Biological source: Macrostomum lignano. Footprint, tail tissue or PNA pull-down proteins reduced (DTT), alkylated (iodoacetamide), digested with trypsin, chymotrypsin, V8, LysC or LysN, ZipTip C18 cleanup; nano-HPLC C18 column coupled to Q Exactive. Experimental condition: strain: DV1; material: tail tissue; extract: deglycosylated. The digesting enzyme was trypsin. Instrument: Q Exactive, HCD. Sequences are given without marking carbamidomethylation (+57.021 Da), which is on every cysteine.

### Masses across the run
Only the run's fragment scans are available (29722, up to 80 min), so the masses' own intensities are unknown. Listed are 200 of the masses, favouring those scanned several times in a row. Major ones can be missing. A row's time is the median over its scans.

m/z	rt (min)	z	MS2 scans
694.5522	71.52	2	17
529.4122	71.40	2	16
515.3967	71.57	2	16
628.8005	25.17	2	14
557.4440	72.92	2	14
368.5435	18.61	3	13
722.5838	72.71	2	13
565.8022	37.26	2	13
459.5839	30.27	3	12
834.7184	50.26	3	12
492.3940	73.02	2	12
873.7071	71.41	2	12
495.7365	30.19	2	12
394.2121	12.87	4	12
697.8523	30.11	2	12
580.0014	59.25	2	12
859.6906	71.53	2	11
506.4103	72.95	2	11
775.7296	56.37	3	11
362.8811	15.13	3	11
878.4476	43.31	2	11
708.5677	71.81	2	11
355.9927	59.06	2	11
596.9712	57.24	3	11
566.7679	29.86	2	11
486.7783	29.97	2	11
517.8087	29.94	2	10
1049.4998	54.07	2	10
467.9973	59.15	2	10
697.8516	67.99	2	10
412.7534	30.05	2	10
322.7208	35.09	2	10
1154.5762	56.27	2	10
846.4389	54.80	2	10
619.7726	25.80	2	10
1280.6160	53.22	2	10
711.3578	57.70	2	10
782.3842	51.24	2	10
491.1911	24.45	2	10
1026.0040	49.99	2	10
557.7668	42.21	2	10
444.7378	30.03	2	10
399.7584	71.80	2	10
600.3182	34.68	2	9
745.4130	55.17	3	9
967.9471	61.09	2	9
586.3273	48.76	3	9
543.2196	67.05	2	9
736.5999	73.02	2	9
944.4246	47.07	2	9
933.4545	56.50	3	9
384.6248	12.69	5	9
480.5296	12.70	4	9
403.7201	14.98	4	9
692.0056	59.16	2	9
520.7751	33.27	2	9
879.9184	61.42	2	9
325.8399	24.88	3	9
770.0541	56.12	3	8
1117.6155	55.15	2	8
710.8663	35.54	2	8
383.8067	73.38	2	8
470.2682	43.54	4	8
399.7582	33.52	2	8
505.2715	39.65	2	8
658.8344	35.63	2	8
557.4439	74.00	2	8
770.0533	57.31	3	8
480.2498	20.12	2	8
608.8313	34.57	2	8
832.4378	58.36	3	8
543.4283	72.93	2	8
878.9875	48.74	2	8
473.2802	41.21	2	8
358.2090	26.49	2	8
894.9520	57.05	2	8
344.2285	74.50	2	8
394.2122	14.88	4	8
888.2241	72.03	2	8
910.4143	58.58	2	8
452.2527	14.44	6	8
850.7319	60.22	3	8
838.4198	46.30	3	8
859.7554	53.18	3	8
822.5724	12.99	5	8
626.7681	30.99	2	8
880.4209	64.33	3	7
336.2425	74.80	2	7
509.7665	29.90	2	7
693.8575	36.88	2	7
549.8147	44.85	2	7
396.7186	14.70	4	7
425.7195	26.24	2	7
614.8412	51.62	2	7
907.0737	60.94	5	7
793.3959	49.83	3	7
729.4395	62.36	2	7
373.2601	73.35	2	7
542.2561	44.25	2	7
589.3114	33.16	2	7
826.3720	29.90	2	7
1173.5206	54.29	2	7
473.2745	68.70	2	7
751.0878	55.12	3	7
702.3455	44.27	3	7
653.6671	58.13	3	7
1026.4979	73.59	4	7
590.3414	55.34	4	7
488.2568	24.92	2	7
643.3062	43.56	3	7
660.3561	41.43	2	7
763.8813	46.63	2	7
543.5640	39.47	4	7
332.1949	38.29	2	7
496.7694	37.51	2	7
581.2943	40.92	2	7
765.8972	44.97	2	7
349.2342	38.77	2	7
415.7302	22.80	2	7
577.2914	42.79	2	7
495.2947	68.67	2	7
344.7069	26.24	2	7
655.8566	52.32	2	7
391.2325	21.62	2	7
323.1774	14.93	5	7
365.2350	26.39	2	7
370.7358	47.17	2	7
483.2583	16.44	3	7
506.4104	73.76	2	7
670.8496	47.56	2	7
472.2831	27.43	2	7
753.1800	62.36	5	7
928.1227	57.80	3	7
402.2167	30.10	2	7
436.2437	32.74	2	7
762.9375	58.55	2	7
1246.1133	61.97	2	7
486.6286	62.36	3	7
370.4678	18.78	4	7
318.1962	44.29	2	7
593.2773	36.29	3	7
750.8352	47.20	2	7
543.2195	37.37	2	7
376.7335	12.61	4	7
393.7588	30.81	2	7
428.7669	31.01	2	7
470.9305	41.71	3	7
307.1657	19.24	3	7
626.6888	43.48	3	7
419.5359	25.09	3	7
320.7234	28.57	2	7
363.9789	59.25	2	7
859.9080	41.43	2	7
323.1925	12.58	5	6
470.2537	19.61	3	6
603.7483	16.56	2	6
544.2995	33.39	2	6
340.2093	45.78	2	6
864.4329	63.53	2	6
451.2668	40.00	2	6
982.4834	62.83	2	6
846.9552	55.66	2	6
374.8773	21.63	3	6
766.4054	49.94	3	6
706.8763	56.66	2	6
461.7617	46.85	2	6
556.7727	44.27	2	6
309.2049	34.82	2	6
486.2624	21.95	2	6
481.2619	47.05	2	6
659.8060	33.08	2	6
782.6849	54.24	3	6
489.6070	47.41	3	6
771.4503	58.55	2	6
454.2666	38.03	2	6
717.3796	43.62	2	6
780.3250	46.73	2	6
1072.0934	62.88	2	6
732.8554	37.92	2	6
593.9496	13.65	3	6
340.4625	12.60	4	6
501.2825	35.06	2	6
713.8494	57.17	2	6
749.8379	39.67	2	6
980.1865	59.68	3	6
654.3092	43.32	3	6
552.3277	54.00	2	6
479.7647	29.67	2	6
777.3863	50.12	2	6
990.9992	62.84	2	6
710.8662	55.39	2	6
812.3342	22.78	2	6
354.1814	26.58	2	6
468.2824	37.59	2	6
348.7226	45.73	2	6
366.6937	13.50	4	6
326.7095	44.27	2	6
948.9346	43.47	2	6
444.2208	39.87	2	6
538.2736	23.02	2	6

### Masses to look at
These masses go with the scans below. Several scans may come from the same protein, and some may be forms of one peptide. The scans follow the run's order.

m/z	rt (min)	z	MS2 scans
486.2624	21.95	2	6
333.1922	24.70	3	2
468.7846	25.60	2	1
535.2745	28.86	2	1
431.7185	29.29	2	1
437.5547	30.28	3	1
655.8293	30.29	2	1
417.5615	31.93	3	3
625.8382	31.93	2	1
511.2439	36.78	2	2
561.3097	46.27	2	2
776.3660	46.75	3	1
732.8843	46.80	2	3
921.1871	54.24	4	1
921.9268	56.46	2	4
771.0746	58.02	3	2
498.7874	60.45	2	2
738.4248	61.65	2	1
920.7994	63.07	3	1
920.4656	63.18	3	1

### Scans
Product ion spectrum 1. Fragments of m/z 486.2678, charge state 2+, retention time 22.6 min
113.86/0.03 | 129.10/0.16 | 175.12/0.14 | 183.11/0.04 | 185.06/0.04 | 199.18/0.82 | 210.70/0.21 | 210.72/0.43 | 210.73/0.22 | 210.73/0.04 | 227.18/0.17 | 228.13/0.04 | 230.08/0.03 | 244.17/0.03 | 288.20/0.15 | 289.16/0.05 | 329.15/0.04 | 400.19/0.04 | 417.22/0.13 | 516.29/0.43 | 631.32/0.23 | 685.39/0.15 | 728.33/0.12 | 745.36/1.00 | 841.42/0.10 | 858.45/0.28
Candidate: ILNDVQNR (prob. 0.99)
What each peak is:
y6+ 745.36
a2+ 199.18
y4+ 516.29
y7+ 858.45
y5+ 631.32
b2+ 227.18
y1+ 175.12
y3+ 417.22
y6-NH3+ 728.33
y7-NH3+ 841.42
y2+ 289.16
y3-NH3+ 400.19
int(LN) 228.13
int(NDV) 329.15
int(ND) 230.08

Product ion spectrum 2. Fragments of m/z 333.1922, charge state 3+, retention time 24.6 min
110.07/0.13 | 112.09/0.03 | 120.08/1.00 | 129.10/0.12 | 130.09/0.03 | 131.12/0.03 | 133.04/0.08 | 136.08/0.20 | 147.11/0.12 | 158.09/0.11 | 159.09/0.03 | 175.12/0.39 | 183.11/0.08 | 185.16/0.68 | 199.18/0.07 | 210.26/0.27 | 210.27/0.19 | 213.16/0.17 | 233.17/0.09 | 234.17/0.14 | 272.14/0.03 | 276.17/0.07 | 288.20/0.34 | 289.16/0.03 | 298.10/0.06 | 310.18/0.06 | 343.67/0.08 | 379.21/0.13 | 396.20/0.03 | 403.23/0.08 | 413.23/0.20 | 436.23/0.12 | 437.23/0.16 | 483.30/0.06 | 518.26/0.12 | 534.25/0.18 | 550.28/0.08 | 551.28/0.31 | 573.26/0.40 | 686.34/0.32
Candidate: VLVLCHTR (prob. 0.99)
What each peak is:
a2+ 185.16
y4+ 573.26
y1+ 175.12
y5+ 686.34
y3+ 413.23
b2+ 213.16
imm H 110.07
y1-NH3+ 158.09
y5++ 343.67
imm C(cam) 133.04
y2+ 276.17
imm R-NH3 112.09
y3-NH3+ 396.20

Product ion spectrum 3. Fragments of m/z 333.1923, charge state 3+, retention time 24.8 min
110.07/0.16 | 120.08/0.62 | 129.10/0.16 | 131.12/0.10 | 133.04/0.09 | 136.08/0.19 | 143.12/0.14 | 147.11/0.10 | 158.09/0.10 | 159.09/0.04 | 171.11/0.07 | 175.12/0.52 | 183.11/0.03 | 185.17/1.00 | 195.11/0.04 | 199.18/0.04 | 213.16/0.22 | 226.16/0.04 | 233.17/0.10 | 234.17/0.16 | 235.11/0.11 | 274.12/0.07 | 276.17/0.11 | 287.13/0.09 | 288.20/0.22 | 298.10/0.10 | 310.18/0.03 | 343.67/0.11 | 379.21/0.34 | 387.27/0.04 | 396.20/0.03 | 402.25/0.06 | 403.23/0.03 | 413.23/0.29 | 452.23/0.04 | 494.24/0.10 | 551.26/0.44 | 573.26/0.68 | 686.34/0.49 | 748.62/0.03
The same precursor as scan 2 and at about the same time. Shared peaks include scan 2's b2+, y1+, y2+, y3+, y4+, y5+ and y5++.
Candidate: VLVLCHTR (prob. 0.99)
What each peak is:
a2+ 185.17
y4+ 573.26
y1+ 175.12
y5+ 686.34
y3+ 413.23
b2+ 213.16
imm H 110.07
y2+ 276.17
y5++ 343.67
int(CH) 298.10
y1-NH3+ 158.09
y4++ 287.13
imm C(cam) 133.04
int(LC) 274.12
y3-NH3+ 396.20

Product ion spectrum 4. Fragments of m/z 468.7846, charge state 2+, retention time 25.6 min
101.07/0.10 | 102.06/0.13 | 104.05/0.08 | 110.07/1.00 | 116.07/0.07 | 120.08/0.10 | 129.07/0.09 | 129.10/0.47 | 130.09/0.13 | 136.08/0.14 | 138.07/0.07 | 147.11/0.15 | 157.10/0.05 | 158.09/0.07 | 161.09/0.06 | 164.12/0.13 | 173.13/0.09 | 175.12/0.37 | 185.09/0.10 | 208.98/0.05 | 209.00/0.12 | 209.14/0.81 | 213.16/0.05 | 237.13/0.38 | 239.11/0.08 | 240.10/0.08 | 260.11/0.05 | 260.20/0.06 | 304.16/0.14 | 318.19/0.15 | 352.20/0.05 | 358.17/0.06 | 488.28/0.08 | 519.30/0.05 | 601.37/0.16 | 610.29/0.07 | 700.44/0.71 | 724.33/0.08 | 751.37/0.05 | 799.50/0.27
Candidate: HVVLIAER (prob. 0.99)
What each peak is:
imm H 110.07
a2+ 209.14
y6+ 700.44
b2+ 237.13
y1+ 175.12
y7+ 799.50
y5+ 601.37
b3-H2O+ 318.19
y2+ 304.16
imm E 102.06
y4+ 488.28
y1-NH3+ 158.09
y3-NH3+ 358.17
int(VL) 213.16

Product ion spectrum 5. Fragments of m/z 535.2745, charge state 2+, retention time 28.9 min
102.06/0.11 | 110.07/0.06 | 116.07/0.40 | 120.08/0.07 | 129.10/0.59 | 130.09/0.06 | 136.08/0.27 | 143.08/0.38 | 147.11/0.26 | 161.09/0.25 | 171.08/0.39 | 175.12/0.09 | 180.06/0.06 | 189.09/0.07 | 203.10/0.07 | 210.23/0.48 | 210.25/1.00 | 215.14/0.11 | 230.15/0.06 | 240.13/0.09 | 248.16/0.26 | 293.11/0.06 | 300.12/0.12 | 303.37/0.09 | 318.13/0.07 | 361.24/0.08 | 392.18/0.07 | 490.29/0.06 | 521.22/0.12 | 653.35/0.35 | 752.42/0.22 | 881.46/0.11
Candidate: STEVYEITK (prob. 0.99)
What each peak is:
y1-H2O+ 129.10
b2-H2O+ 171.08
y5+ 653.35
imm Y 136.08
y2+ 248.16
y1+ 147.11
a2+ 161.09
y6+ 752.42
int(EVYE) 521.22
b3-H2O+ 300.12
imm E 102.06
y7+ 881.46
int(IT) 215.14
y3+ 361.24
int(EVY) 392.18
b2+ 189.09
b3+ 318.13
y4+ 490.29
y1-NH3+ 130.09
int(YE) 293.11
y2-H2O+ 230.15

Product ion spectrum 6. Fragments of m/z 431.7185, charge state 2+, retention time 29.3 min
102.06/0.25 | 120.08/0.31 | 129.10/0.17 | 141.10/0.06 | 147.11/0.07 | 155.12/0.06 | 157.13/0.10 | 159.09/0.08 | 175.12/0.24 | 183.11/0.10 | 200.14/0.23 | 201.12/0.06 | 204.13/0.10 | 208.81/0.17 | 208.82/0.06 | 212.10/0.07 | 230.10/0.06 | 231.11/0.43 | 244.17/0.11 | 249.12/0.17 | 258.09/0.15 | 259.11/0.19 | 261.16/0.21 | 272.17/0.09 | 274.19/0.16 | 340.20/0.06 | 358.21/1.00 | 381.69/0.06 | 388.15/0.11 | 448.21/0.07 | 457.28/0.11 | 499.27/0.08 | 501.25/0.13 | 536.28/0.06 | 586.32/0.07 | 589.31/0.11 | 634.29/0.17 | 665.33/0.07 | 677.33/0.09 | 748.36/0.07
Candidate: EFEVPGGK (prob. 0.99)
What each peak is:
y4+ 358.21
imm F 120.08
a1+ 102.06
y3+ 261.16
b2-H2O+ 259.11
a2+ 249.12
y1-H2O+ 129.10
b3-H2O+ 388.15
y5+ 457.28
y2+ 204.13
y1+ 147.11
int(PGG) 212.10
y6+ 586.32
y4-H2O+ 340.20

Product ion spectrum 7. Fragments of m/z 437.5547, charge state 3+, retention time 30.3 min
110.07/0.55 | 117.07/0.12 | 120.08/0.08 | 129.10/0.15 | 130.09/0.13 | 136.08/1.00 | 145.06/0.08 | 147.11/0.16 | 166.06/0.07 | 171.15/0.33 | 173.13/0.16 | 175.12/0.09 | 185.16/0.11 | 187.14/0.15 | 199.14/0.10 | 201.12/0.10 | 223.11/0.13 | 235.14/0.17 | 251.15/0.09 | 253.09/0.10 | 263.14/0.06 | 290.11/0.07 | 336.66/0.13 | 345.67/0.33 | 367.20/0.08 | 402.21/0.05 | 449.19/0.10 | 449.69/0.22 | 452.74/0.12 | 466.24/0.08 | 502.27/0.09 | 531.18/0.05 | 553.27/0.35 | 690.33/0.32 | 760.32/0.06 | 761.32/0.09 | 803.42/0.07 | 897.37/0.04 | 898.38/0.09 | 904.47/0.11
Candidate: GSYVTIHSSGFR (prob. 0.99)
What each peak is:
imm Y 136.08
imm H 110.07
y5+ 553.27
y6++ 345.67
y6+ 690.33
int(YV-CO) 235.14
int(VT-CO) 173.13
y6-H2O++ 336.66
a2+ 117.07
y8++ 452.74
y8+ 904.47
int(VT) 201.12
y9++ 502.27
int(IH) 251.15
y1+ 175.12
y4+ 466.24
b2+ 145.06
imm F 120.08
y7+ 803.42
b3-H2O+ 290.11
int(YV) 263.14
y7++ 402.21

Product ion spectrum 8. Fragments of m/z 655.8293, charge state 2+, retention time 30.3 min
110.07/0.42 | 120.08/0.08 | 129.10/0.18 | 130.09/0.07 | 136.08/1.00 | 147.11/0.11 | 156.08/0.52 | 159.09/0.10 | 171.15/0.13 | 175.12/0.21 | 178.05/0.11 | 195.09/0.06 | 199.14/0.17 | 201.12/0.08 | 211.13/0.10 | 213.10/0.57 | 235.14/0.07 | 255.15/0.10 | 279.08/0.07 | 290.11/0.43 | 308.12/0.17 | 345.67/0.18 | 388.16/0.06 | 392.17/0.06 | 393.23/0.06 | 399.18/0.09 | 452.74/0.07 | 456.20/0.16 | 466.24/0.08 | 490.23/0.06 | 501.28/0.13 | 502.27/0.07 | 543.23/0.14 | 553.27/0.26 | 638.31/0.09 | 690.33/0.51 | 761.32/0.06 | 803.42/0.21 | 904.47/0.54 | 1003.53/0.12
The same neutral mass as scan 7, at another charge and at about the same time. Shared peaks include scan 7's y4+, y5+, y6+, y6++, y7+, y8+, y8++ and y9++.
Candidate: GSYVTIHSSGFR (prob. 0.99)
What each peak is:
imm Y 136.08
y8+ 904.47
y6+ 690.33
b3-H2O+ 290.11
imm H 110.07
y5+ 553.27
y1+ 175.12
y7+ 803.42
y6++ 345.67
b3+ 308.12
y9+ 1003.53
imm F 120.08
int(VT) 201.12
y4+ 466.24
y8++ 452.74
y9++ 502.27
b5-H2O+ 490.23

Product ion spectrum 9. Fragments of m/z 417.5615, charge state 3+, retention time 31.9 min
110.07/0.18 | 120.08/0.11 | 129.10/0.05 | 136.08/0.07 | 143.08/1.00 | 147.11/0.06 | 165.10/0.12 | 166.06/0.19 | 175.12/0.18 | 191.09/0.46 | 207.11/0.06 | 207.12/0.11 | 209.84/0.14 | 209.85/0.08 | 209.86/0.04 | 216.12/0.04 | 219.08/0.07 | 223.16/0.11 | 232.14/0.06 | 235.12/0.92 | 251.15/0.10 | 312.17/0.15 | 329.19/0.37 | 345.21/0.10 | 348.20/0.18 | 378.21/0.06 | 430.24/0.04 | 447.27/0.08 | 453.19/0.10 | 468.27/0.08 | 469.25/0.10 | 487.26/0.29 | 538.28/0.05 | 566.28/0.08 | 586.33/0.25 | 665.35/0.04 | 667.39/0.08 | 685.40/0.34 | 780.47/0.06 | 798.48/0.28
Candidate: SMPHIVVGTPGR (prob. 0.99)
What each peak is:
int(PH) 235.12
a2+ 191.09
y3+ 329.19
y7+ 685.40
y5+ 487.26
y8+ 798.48
y6+ 586.33
imm H 110.07
y1+ 175.12
int(PHI) 348.20
y3-NH3+ 312.17
y3++ 165.10
int(PH-CO) 207.12
int(HI-CO) 223.16
int(HI) 251.15
b4+ 453.19
y5-H2O+ 469.25
int(PHIV) 447.27
b5+ 566.28
y7-H2O+ 667.39
y9++ 468.27
b2+ 219.08
y4-NH3++ 207.11
y2+ 232.14
y8-H2O+ 780.47
a5+ 538.28
y4+ 430.24
b6+ 665.35

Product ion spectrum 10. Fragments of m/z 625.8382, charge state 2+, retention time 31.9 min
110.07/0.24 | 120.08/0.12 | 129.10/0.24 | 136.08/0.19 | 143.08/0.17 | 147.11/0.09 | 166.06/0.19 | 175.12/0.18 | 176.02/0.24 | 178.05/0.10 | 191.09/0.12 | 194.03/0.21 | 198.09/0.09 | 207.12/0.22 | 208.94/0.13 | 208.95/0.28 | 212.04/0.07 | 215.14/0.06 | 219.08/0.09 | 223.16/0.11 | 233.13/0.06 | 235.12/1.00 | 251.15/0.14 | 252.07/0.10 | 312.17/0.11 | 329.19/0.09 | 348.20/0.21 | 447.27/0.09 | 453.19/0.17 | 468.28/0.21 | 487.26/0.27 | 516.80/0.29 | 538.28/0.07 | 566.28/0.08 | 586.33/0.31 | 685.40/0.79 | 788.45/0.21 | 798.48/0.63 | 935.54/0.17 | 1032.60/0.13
The same neutral mass as scan 9, at another charge and at about the same time. Shared peaks include scan 9's b5+, y1+, y3+, y5+, y6+, y7+, y8+ and y9++.
Candidate: SMPHIVVGTPGR (prob. 0.99)
What each peak is:
int(PH) 235.12
y7+ 685.40
y8+ 798.48
y6+ 586.33
y10++ 516.80
y5+ 487.26
imm H 110.07
int(PH-CO) 207.12
int(PHI) 348.20
y9++ 468.28
y1+ 175.12
b4+ 453.19
y9+ 935.54
int(HI) 251.15
y10+ 1032.60
a2+ 191.09
int(HI-CO) 223.16
y3-NH3+ 312.17
int(PHIV) 447.27
y3+ 329.19
b2+ 219.08
b5+ 566.28
a5+ 538.28

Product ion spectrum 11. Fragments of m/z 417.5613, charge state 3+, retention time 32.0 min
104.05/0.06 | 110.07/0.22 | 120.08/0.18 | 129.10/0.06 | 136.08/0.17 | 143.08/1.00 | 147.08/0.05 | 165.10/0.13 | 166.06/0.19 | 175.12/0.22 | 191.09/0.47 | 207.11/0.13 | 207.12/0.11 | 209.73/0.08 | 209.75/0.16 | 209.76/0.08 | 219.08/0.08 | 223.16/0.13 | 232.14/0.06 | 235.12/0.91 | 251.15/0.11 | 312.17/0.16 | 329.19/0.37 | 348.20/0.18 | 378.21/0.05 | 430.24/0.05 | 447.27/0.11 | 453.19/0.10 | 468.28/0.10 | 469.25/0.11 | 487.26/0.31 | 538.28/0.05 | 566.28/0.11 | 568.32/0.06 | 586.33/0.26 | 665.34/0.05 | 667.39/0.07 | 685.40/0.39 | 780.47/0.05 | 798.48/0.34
The same neutral mass as scan 10, at another charge and at about the same time. Shared peaks include that scan's b5+, y1+, y3+, y5+, y6+, y7+, y8+ and y9++.
Candidate: SMPHIVVGTPGR (prob. 0.99)
What each peak is:
int(PH) 235.12
a2+ 191.09
y7+ 685.40
y3+ 329.19
y8+ 798.48
y5+ 487.26
y6+ 586.33
imm H 110.07
y1+ 175.12
int(PHI) 348.20
y3-NH3+ 312.17
int(HI-CO) 223.16
y3++ 165.10
y4-NH3++ 207.11
int(PH-CO) 207.12
int(HI) 251.15
y5-H2O+ 469.25
b5+ 566.28
int(PHIV) 447.27
b4+ 453.19
y9++ 468.28
b2+ 219.08
y7-H2O+ 667.39
imm M 104.05
y6-H2O+ 568.32
y2+ 232.14
y8-H2O+ 780.47
y4+ 430.24
b6+ 665.34
a5+ 538.28

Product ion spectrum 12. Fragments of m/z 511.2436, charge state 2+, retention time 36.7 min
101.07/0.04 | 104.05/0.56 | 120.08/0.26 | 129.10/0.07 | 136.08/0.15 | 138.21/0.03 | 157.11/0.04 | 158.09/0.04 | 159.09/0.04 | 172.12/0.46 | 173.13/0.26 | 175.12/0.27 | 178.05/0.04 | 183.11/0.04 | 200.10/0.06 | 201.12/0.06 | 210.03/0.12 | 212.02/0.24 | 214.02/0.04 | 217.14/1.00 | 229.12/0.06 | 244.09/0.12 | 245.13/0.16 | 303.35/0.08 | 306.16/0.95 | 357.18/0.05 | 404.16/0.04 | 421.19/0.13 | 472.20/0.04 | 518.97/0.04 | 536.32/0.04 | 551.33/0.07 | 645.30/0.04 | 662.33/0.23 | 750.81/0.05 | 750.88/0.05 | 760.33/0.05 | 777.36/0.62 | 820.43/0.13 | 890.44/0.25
Candidate: MLDQLDMR (prob. 0.99)
What each peak is:
a2+ 217.14
y2+ 306.16
y6+ 777.36
imm M 104.05
y1+ 175.12
y7+ 890.44
y5+ 662.33
b2+ 245.13
y3+ 421.19
int(DQ) 244.09
int(LD-CO) 201.12
int(LD) 229.12
y6-NH3+ 760.33
int(LDQ) 357.18
imm Q 101.07
y1-NH3+ 158.09
int(DQLD) 472.20
y5-NH3+ 645.30
y3-NH3+ 404.16
y1-H2O+ 157.11

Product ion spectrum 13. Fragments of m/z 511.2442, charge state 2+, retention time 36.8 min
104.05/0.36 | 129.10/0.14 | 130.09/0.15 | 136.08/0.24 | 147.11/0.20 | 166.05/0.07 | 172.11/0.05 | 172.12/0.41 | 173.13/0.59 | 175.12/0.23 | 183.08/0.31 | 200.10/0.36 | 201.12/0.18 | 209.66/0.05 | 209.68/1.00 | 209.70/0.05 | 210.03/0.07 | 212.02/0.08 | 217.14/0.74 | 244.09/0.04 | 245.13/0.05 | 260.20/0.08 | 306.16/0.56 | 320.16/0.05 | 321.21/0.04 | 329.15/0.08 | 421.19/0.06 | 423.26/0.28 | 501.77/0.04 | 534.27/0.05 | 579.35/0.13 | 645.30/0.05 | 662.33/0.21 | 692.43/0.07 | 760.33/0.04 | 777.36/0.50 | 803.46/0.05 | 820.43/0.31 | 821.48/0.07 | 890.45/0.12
Same precursor as scan 12 and at about the same time. Recurring here: that scan's b2+, y1+, y2+, y3+, y5+, y6+ and y7+.
Candidate: MLDQLDMR (prob. 0.99)
What each peak is:
a2+ 217.14
y2+ 306.16
y6+ 777.36
imm M 104.05
y1+ 175.12
y5+ 662.33
y7+ 890.45
y3+ 421.19
y4+ 534.27
b2+ 245.13
y5-NH3+ 645.30
y6-NH3+ 760.33

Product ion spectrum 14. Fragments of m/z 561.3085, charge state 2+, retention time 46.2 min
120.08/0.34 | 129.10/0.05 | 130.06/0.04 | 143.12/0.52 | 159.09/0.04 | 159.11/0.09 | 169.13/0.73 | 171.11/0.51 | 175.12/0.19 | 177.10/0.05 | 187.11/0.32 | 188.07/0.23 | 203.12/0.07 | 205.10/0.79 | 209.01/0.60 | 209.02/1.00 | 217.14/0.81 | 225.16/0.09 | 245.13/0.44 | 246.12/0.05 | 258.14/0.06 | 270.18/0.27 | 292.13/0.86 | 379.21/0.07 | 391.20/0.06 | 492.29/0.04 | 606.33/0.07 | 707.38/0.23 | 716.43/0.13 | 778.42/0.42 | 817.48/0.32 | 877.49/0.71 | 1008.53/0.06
Candidate: IMVATNLFGR (prob. 0.90)
What each peak is:
a2+ 217.14
y8+ 877.49
b2+ 245.13
y7+ 778.42
imm F 120.08
y6+ 707.38
y1+ 175.12
y5+ 606.33
y3+ 379.21
y9+ 1008.53
y4+ 492.29

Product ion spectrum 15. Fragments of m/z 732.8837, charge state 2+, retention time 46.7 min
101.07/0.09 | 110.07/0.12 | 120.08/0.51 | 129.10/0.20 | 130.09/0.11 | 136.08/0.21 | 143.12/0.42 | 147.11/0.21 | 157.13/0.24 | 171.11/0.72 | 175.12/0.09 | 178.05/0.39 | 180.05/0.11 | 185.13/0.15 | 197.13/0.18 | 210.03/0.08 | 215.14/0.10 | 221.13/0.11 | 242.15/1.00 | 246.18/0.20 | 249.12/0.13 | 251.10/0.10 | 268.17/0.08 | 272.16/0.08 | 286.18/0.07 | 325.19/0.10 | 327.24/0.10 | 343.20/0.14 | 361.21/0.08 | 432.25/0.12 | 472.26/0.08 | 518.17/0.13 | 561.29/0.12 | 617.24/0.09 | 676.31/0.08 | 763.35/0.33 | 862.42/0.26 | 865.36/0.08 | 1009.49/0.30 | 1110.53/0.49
Candidate: GLAITFVSDEADVK (prob. 0.99)
What each peak is:
b3+ 242.15
b2+ 171.11
imm F 120.08
y10+ 1110.53
a2+ 143.12
y7+ 763.35
y9+ 1009.49
y8+ 862.42
int(LA-CO) 157.13
y1+ 147.11
y2+ 246.18
y1-H2O+ 129.10
int(IT-H2O) 197.13
int(LA) 185.13
y3-H2O+ 343.20
int(TF) 249.12
y5+ 561.29
y4+ 432.25
y1-NH3+ 130.09
int(TF-CO) 221.13
int(IT) 215.14
y3+ 361.21
int(AIT-H2O) 268.17
y6+ 676.31
int(AIT) 286.18

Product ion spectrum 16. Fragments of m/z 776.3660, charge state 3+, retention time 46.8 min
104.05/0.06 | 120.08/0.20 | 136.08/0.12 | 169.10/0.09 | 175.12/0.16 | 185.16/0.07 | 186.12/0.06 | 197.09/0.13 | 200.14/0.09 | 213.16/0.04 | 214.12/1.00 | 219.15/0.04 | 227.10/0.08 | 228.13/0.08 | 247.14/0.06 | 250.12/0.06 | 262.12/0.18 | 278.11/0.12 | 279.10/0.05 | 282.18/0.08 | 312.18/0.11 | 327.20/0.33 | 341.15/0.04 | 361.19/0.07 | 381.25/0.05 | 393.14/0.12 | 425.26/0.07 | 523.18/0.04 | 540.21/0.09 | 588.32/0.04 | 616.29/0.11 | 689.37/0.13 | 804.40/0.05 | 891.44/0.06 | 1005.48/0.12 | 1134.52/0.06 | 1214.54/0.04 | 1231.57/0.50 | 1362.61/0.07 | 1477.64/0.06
Candidate: VNIVFNYDMPENSDTYLHR (prob. 0.99)
What each peak is:
b2+ 214.12
y10+ 1231.57
b3+ 327.20
imm F 120.08
int(FN) 262.12
y1+ 175.12
y5+ 689.37
b2-NH3+ 197.09
int(NYD) 393.14
int(NY) 278.11
y8+ 1005.48
imm Y 136.08
y2+ 312.18
y10++ 616.29
int(NI-CO) 200.14
int(FNYD) 540.21
int(NI) 228.13
int(PE) 227.10
y11+ 1362.61
int(IV-CO) 185.16
y3+ 425.26
int(VFN) 361.19
int(VF) 247.14
y7+ 891.44
y12+ 1477.64
y9+ 1134.52
imm M 104.05
int(NY-CO) 250.12
a2+ 186.12
y6+ 804.40
int(YD) 279.10
y10-NH3+ 1214.54
int(VF-CO) 219.15
int(IV) 213.16
int(PEN) 341.15
y4+ 588.32

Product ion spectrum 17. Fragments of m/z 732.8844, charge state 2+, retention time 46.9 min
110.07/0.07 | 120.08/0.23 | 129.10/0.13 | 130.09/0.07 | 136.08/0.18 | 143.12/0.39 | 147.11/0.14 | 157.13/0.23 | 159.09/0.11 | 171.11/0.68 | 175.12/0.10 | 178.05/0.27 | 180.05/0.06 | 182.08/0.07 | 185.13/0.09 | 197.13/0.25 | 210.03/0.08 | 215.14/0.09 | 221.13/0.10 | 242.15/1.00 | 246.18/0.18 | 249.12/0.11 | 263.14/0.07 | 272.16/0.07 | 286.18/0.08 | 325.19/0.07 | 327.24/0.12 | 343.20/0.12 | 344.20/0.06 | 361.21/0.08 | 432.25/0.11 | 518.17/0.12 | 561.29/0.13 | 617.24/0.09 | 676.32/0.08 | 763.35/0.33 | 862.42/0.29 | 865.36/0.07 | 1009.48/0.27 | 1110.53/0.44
The same precursor as scan 15 and at about the same time. Recurring here: that scan's y3+, y4+, y5+, y6+, y7+, y8+, y9+ and y10+.
Candidate: GLAITFVSDEADVK (prob. 0.99)
What each peak is:
b3+ 242.15
b2+ 171.11
y10+ 1110.53
a2+ 143.12
y7+ 763.35
y8+ 862.42
y9+ 1009.48
int(IT-H2O) 197.13
imm F 120.08
int(LA-CO) 157.13
y2+ 246.18
y1+ 147.11
y5+ 561.29
y1-H2O+ 129.10
y3-H2O+ 343.20
y4+ 432.25
int(TF) 249.12
int(TF-CO) 221.13
int(IT) 215.14
int(LA) 185.13
y3+ 361.21
int(AIT) 286.18
y6+ 676.32
y1-NH3+ 130.09

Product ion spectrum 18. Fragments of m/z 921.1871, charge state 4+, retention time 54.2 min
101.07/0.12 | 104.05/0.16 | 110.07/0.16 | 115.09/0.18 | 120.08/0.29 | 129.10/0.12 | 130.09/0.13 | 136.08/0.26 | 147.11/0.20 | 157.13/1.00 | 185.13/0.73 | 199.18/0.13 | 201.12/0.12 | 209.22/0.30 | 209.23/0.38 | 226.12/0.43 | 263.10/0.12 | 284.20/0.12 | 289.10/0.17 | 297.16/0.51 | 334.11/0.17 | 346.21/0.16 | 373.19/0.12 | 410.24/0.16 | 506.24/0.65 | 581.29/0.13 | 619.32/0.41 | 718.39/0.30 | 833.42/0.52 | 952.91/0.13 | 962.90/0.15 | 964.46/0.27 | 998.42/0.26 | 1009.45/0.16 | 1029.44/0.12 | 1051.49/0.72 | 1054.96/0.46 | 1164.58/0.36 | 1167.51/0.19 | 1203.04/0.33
Candidate: AIVDCGFEHPSEVQHECIPQAILSMDVLCQAK (prob. 0.99)
What each peak is:
a2+ 157.13
b2+ 185.13
y9+ 1051.49
y4+ 506.24
y7+ 833.42
int(PQA) 297.16
b18++ 1054.96
int(PQ) 226.12
y5+ 619.32
y10+ 1164.58
b21++ 1203.04
y6+ 718.39
imm F 120.08
y8+ 964.46
b17++ 998.42
y1+ 147.11
b20++ 1167.51
int(SMD) 334.11
int(CQ) 289.10
imm H 110.07
imm M 104.05
int(IPQA) 410.24
y3+ 346.21
y1-NH3+ 130.09
y1-H2O+ 129.10
imm Q 101.07
y2-NH3+ 201.12
b3+ 284.20
b9+ 1029.44
int(VLC) 373.19

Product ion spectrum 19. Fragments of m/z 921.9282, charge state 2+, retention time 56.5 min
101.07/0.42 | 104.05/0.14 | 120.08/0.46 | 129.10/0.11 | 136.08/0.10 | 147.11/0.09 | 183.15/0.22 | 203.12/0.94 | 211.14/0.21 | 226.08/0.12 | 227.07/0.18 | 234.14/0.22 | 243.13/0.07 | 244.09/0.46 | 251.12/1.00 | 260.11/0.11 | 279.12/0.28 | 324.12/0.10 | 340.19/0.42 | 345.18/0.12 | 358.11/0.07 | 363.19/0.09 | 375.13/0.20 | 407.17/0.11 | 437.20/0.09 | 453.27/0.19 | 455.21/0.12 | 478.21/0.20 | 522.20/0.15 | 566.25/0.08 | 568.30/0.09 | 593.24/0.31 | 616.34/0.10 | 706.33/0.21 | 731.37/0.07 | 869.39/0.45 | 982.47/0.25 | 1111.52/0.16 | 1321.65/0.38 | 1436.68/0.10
Candidate: FMQDPLEIYIDDESK (prob. 0.99)
What each peak is:
a2+ 251.12
imm F 120.08
int(QD) 244.09
y7+ 869.39
int(PLE) 340.19
imm Q 101.07
y11+ 1321.65
y5+ 593.24
b2+ 279.12
y8+ 982.47
int(PL-CO) 183.15
y2+ 234.14
y6+ 706.33
int(PL) 211.14
int(MQD) 375.13
y4+ 478.21
int(PLEI) 453.27
y9+ 1111.52
b4+ 522.20
imm M 104.05
int(DPLE) 455.21
y3-H2O+ 345.18
int(MQ) 260.11
b3+ 407.17
y1-H2O+ 129.10
imm Y 136.08
y12+ 1436.68
int(PLEIY) 616.34
y1+ 147.11
y3+ 363.19
int(LE) 243.13

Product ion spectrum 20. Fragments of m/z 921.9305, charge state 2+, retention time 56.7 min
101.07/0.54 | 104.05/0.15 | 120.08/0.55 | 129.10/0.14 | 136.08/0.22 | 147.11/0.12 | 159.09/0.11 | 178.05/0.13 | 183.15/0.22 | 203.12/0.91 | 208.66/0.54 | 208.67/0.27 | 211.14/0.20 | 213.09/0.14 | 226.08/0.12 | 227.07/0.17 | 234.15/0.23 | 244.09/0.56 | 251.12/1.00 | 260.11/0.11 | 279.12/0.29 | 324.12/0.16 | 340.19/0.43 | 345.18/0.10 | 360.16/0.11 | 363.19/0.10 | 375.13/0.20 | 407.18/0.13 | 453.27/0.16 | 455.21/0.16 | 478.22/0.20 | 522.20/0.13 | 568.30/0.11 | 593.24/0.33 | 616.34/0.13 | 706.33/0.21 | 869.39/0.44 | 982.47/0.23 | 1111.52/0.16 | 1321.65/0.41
The same precursor as scan 19 and at about the same time. Recurring here: scan 19's y3+, y4+, y5+, y6+, y7+, y8+, y9+ and y11+.
Candidate: FMQDPLEIYIDDESK (prob. 0.99)
What each peak is:
a2+ 251.12
int(QD) 244.09
imm F 120.08
imm Q 101.07
y7+ 869.39
int(PLE) 340.19
y11+ 1321.65
y5+ 593.24
b2+ 279.12
y8+ 982.47
y2+ 234.15
int(PL-CO) 183.15
imm Y 136.08
y6+ 706.33
int(PL) 211.14
y4+ 478.22
int(MQD) 375.13
y9+ 1111.52
int(PLEI) 453.27
int(DPLE) 455.21
imm M 104.05
int(DP) 213.09
y1-H2O+ 129.10
b4+ 522.20
int(PLEIY) 616.34
b3+ 407.18
y1+ 147.11
int(MQ) 260.11
y3-H2O+ 345.18
y3+ 363.19

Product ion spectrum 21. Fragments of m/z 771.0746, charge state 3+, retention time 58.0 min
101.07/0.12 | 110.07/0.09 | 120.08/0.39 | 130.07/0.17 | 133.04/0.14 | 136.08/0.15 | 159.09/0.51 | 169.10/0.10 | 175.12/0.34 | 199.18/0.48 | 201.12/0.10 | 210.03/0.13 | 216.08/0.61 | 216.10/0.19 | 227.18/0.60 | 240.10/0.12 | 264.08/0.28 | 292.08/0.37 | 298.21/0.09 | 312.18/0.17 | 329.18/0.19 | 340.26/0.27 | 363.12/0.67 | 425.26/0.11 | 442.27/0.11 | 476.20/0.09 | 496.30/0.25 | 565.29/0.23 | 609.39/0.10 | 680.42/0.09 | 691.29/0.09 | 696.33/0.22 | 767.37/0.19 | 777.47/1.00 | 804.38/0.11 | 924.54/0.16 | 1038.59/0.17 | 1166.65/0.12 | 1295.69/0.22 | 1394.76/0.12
Candidate: CMALSQLLVEQNFPAIAIHR (prob. 0.99)
What each peak is:
y7+ 777.47
b3+ 363.12
int(LL) 227.18
int(LL-CO) 199.18
imm F 120.08
b2+ 292.08
y1+ 175.12
a2+ 264.08
y4+ 496.30
y11+ 1295.69
int(LSQ) 329.18
int(SQ) 216.10
y2+ 312.18
y9+ 1038.59
y8+ 924.54
a1+ 133.04
y10+ 1166.65
y12+ 1394.76
imm Q 101.07
int(LSQL) 442.27
b7+ 804.38
y3+ 425.26
y5+ 609.39
int(LS) 201.12
int(PA) 169.10
y6+ 680.42
imm H 110.07
b6+ 691.29
int(IAI) 298.21
b4+ 476.20

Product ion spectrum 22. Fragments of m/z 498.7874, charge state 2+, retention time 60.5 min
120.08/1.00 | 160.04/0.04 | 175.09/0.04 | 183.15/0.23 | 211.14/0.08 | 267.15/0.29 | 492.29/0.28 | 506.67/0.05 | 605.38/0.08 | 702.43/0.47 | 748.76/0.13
Candidate: FFPLFGLR (prob. 0.90)
What each peak is:
imm F 120.08
y6+ 702.43
a2+ 267.15
y4+ 492.29
int(PL-CO) 183.15
y5+ 605.38
int(PL) 211.14

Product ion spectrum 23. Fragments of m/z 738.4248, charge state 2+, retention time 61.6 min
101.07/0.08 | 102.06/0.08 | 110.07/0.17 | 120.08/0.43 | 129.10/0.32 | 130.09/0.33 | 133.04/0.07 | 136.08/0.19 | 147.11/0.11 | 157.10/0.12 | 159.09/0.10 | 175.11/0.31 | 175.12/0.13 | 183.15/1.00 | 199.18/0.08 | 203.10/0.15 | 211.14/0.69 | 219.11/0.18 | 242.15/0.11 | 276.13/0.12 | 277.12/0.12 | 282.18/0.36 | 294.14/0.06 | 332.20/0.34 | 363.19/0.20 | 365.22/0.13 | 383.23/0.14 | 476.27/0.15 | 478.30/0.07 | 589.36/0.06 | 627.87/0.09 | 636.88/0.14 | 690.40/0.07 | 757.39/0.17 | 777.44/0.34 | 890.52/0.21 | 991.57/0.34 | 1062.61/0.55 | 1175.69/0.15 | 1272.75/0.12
Candidate: no confident match
A peptide near this m/z would explain some peaks: TTPLATISTLLSEK/2 at m/z 737.92, with y1+ 147.11, b2+ 203.10, y3+ 363.19, y4+ 476.27, y5+ 589.36, y6+ 690.40, y7+ 777.44, y8+ 890.52, y9+ 991.57, y10+ 1062.61, y11+ 1175.69, y12+ 1272.75

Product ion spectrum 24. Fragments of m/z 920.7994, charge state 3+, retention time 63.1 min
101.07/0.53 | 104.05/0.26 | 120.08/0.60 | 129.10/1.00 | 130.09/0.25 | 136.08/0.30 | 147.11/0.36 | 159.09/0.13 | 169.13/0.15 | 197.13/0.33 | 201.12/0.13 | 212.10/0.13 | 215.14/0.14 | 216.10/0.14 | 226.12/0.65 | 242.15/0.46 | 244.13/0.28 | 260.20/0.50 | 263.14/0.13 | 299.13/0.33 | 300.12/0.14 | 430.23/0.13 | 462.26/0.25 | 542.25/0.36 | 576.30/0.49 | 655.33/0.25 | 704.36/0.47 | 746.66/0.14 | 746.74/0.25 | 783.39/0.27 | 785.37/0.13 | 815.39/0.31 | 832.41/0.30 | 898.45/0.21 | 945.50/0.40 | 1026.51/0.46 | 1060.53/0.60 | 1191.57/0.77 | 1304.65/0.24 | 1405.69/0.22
Candidate: DKPSDLELQLSQTLMDLQQNSDLK with an M+1 precursor (prob. 0.99)
What each peak is:
y1-H2O+ 129.10
y10+ 1191.57
b2-H2O+ 226.12
y9+ 1060.53
imm Q 101.07
y2+ 260.20
y5+ 576.30
y6+ 704.36
b9+ 1026.51
int(LQ) 242.15
y8+ 945.50
y1+ 147.11
int(PSDLE) 542.25
int(TL-H2O) 197.13
y7-NH3+ 815.39
y7+ 832.41
b2+ 244.13
imm M 104.05
y1-NH3+ 130.09
y4+ 462.26
int(PSDLEL) 655.33
y11+ 1304.65
y12+ 1405.69
b8+ 898.45
int(SQ) 216.10
int(TL) 215.14
int(PSD) 300.12
b7+ 785.37
int(LSQT) 430.23
int(LS) 201.12

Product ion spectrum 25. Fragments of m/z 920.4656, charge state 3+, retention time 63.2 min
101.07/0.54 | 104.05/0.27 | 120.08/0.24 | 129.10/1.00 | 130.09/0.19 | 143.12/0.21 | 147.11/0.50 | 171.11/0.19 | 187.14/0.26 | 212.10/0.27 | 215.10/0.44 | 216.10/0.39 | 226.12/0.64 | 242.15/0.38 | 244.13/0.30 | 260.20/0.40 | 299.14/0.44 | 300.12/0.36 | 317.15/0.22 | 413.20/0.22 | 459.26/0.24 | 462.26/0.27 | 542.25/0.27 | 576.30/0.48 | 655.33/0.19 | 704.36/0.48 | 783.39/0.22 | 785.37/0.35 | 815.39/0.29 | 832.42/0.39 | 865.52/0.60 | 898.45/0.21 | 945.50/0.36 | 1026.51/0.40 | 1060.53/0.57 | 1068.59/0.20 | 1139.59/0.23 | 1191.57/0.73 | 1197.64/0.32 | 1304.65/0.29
Candidate: DKPSDLELQLSQTLMDLQQNSDLK (prob. 0.99)
What each peak is:
y1-H2O+ 129.10
y10+ 1191.57
b2-H2O+ 226.12
y9+ 1060.53
imm Q 101.07
y1+ 147.11
y6+ 704.36
y5+ 576.30
int(SQT-H2O) 299.14
b9+ 1026.51
y2+ 260.20
y7+ 832.42
int(SQ) 216.10
int(LQ) 242.15
y8+ 945.50
int(PSD) 300.12
b7+ 785.37
b2+ 244.13
y7-NH3+ 815.39
y11+ 1304.65
y4+ 462.26
imm M 104.05
int(PSDLE) 542.25
b10+ 1139.59
int(SQT) 317.15
int(PSDL) 413.20
b8+ 898.45
int(PSDLEL) 655.33
y1-NH3+ 130.09

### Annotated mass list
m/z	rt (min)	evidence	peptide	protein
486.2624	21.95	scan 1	ILNDVQNR	RNA helicase (A0A1I8G6U9)
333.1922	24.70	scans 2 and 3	VLVLCHTR	RNA helicase (A0A1I8G6U9)
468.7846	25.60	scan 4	HVVLIAER	Small ribosomal subunit protein eS7 (A0A1I8JD30)
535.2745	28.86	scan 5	STEVYEITK	WSC domain-containing protein (A0A1I8FYT3)
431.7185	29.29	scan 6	EFEVPGGK	Small ribosomal subunit protein eS7 (A0A1I8JD30)
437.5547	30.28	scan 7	GSYVTIHSSGFR	RNA helicase (A0A1I8G6U9)
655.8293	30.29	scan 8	GSYVTIHSSGFR	RNA helicase (A0A1I8G6U9)
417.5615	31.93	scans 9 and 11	SMPHIVVGTPGR	RNA helicase (A0A1I8G6U9)
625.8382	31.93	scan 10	SMPHIVVGTPGR	RNA helicase (A0A1I8G6U9)
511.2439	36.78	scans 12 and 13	MLDQLDMR	RNA helicase (A0A1I8G6U9)
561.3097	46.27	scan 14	IMVATNLFGR	RNA helicase (A0A1I8G6U9)
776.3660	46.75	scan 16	VNIVFNYDMPENSDTYLHR	RNA helicase (A0A1I8G6U9)
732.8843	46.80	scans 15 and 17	GLAITFVSDEADVK	RNA helicase (A0A1I8G6U9)
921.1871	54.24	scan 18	AIVDCGFEHPSEVQHECIPQAILSMDVLCQAK	RNA helicase (A0A1I8G6U9)
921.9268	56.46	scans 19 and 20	FMQDPLEIYIDDESK	RNA helicase (A0A1I8G6U9)
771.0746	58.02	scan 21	CMALSQLLVEQNFPAIAIHR	RNA helicase (A0A1I8G6U9)
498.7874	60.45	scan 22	FFPLFGLR	WSC domain-containing protein (A0A1I8FYT3)
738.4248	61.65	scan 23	unassigned	-
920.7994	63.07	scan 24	DKPSDLELQLSQTLMDLQQNSDLK with an M+1 precursor	Small ribosomal subunit protein eS7 (A0A1I8JD30)
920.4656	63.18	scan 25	DKPSDLELQLSQTLMDLQQNSDLK	Small ribosomal subunit protein eS7 (A0A1I8JD30)

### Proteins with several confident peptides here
- Scans 1, 2, 3, 7, 8, 9, 10, 11, 12, 13, 14, 15, 16, 17, 18, 19, 20 and 21: 11 peptides of RNA helicase (A0A1I8G6U9). These scans cover residues 42-53, 64-95, 122-129, 170-181, 207-214, 248-262, 306-325, 346-355, 362-380 and 391-412 of its 433 residues.
- Scans 4, 6, 24 and 25: 3 peptides of Small ribosomal subunit protein eS7 (A0A1I8JD30). These scans cover residues 27-50, 63-70 and 104-111 of its 426 residues.
- Scans 5 and 22: 2 peptides of WSC domain-containing protein (A0A1I8FYT3). These scans cover residues 65-72 and 217-225 of its 225 residues.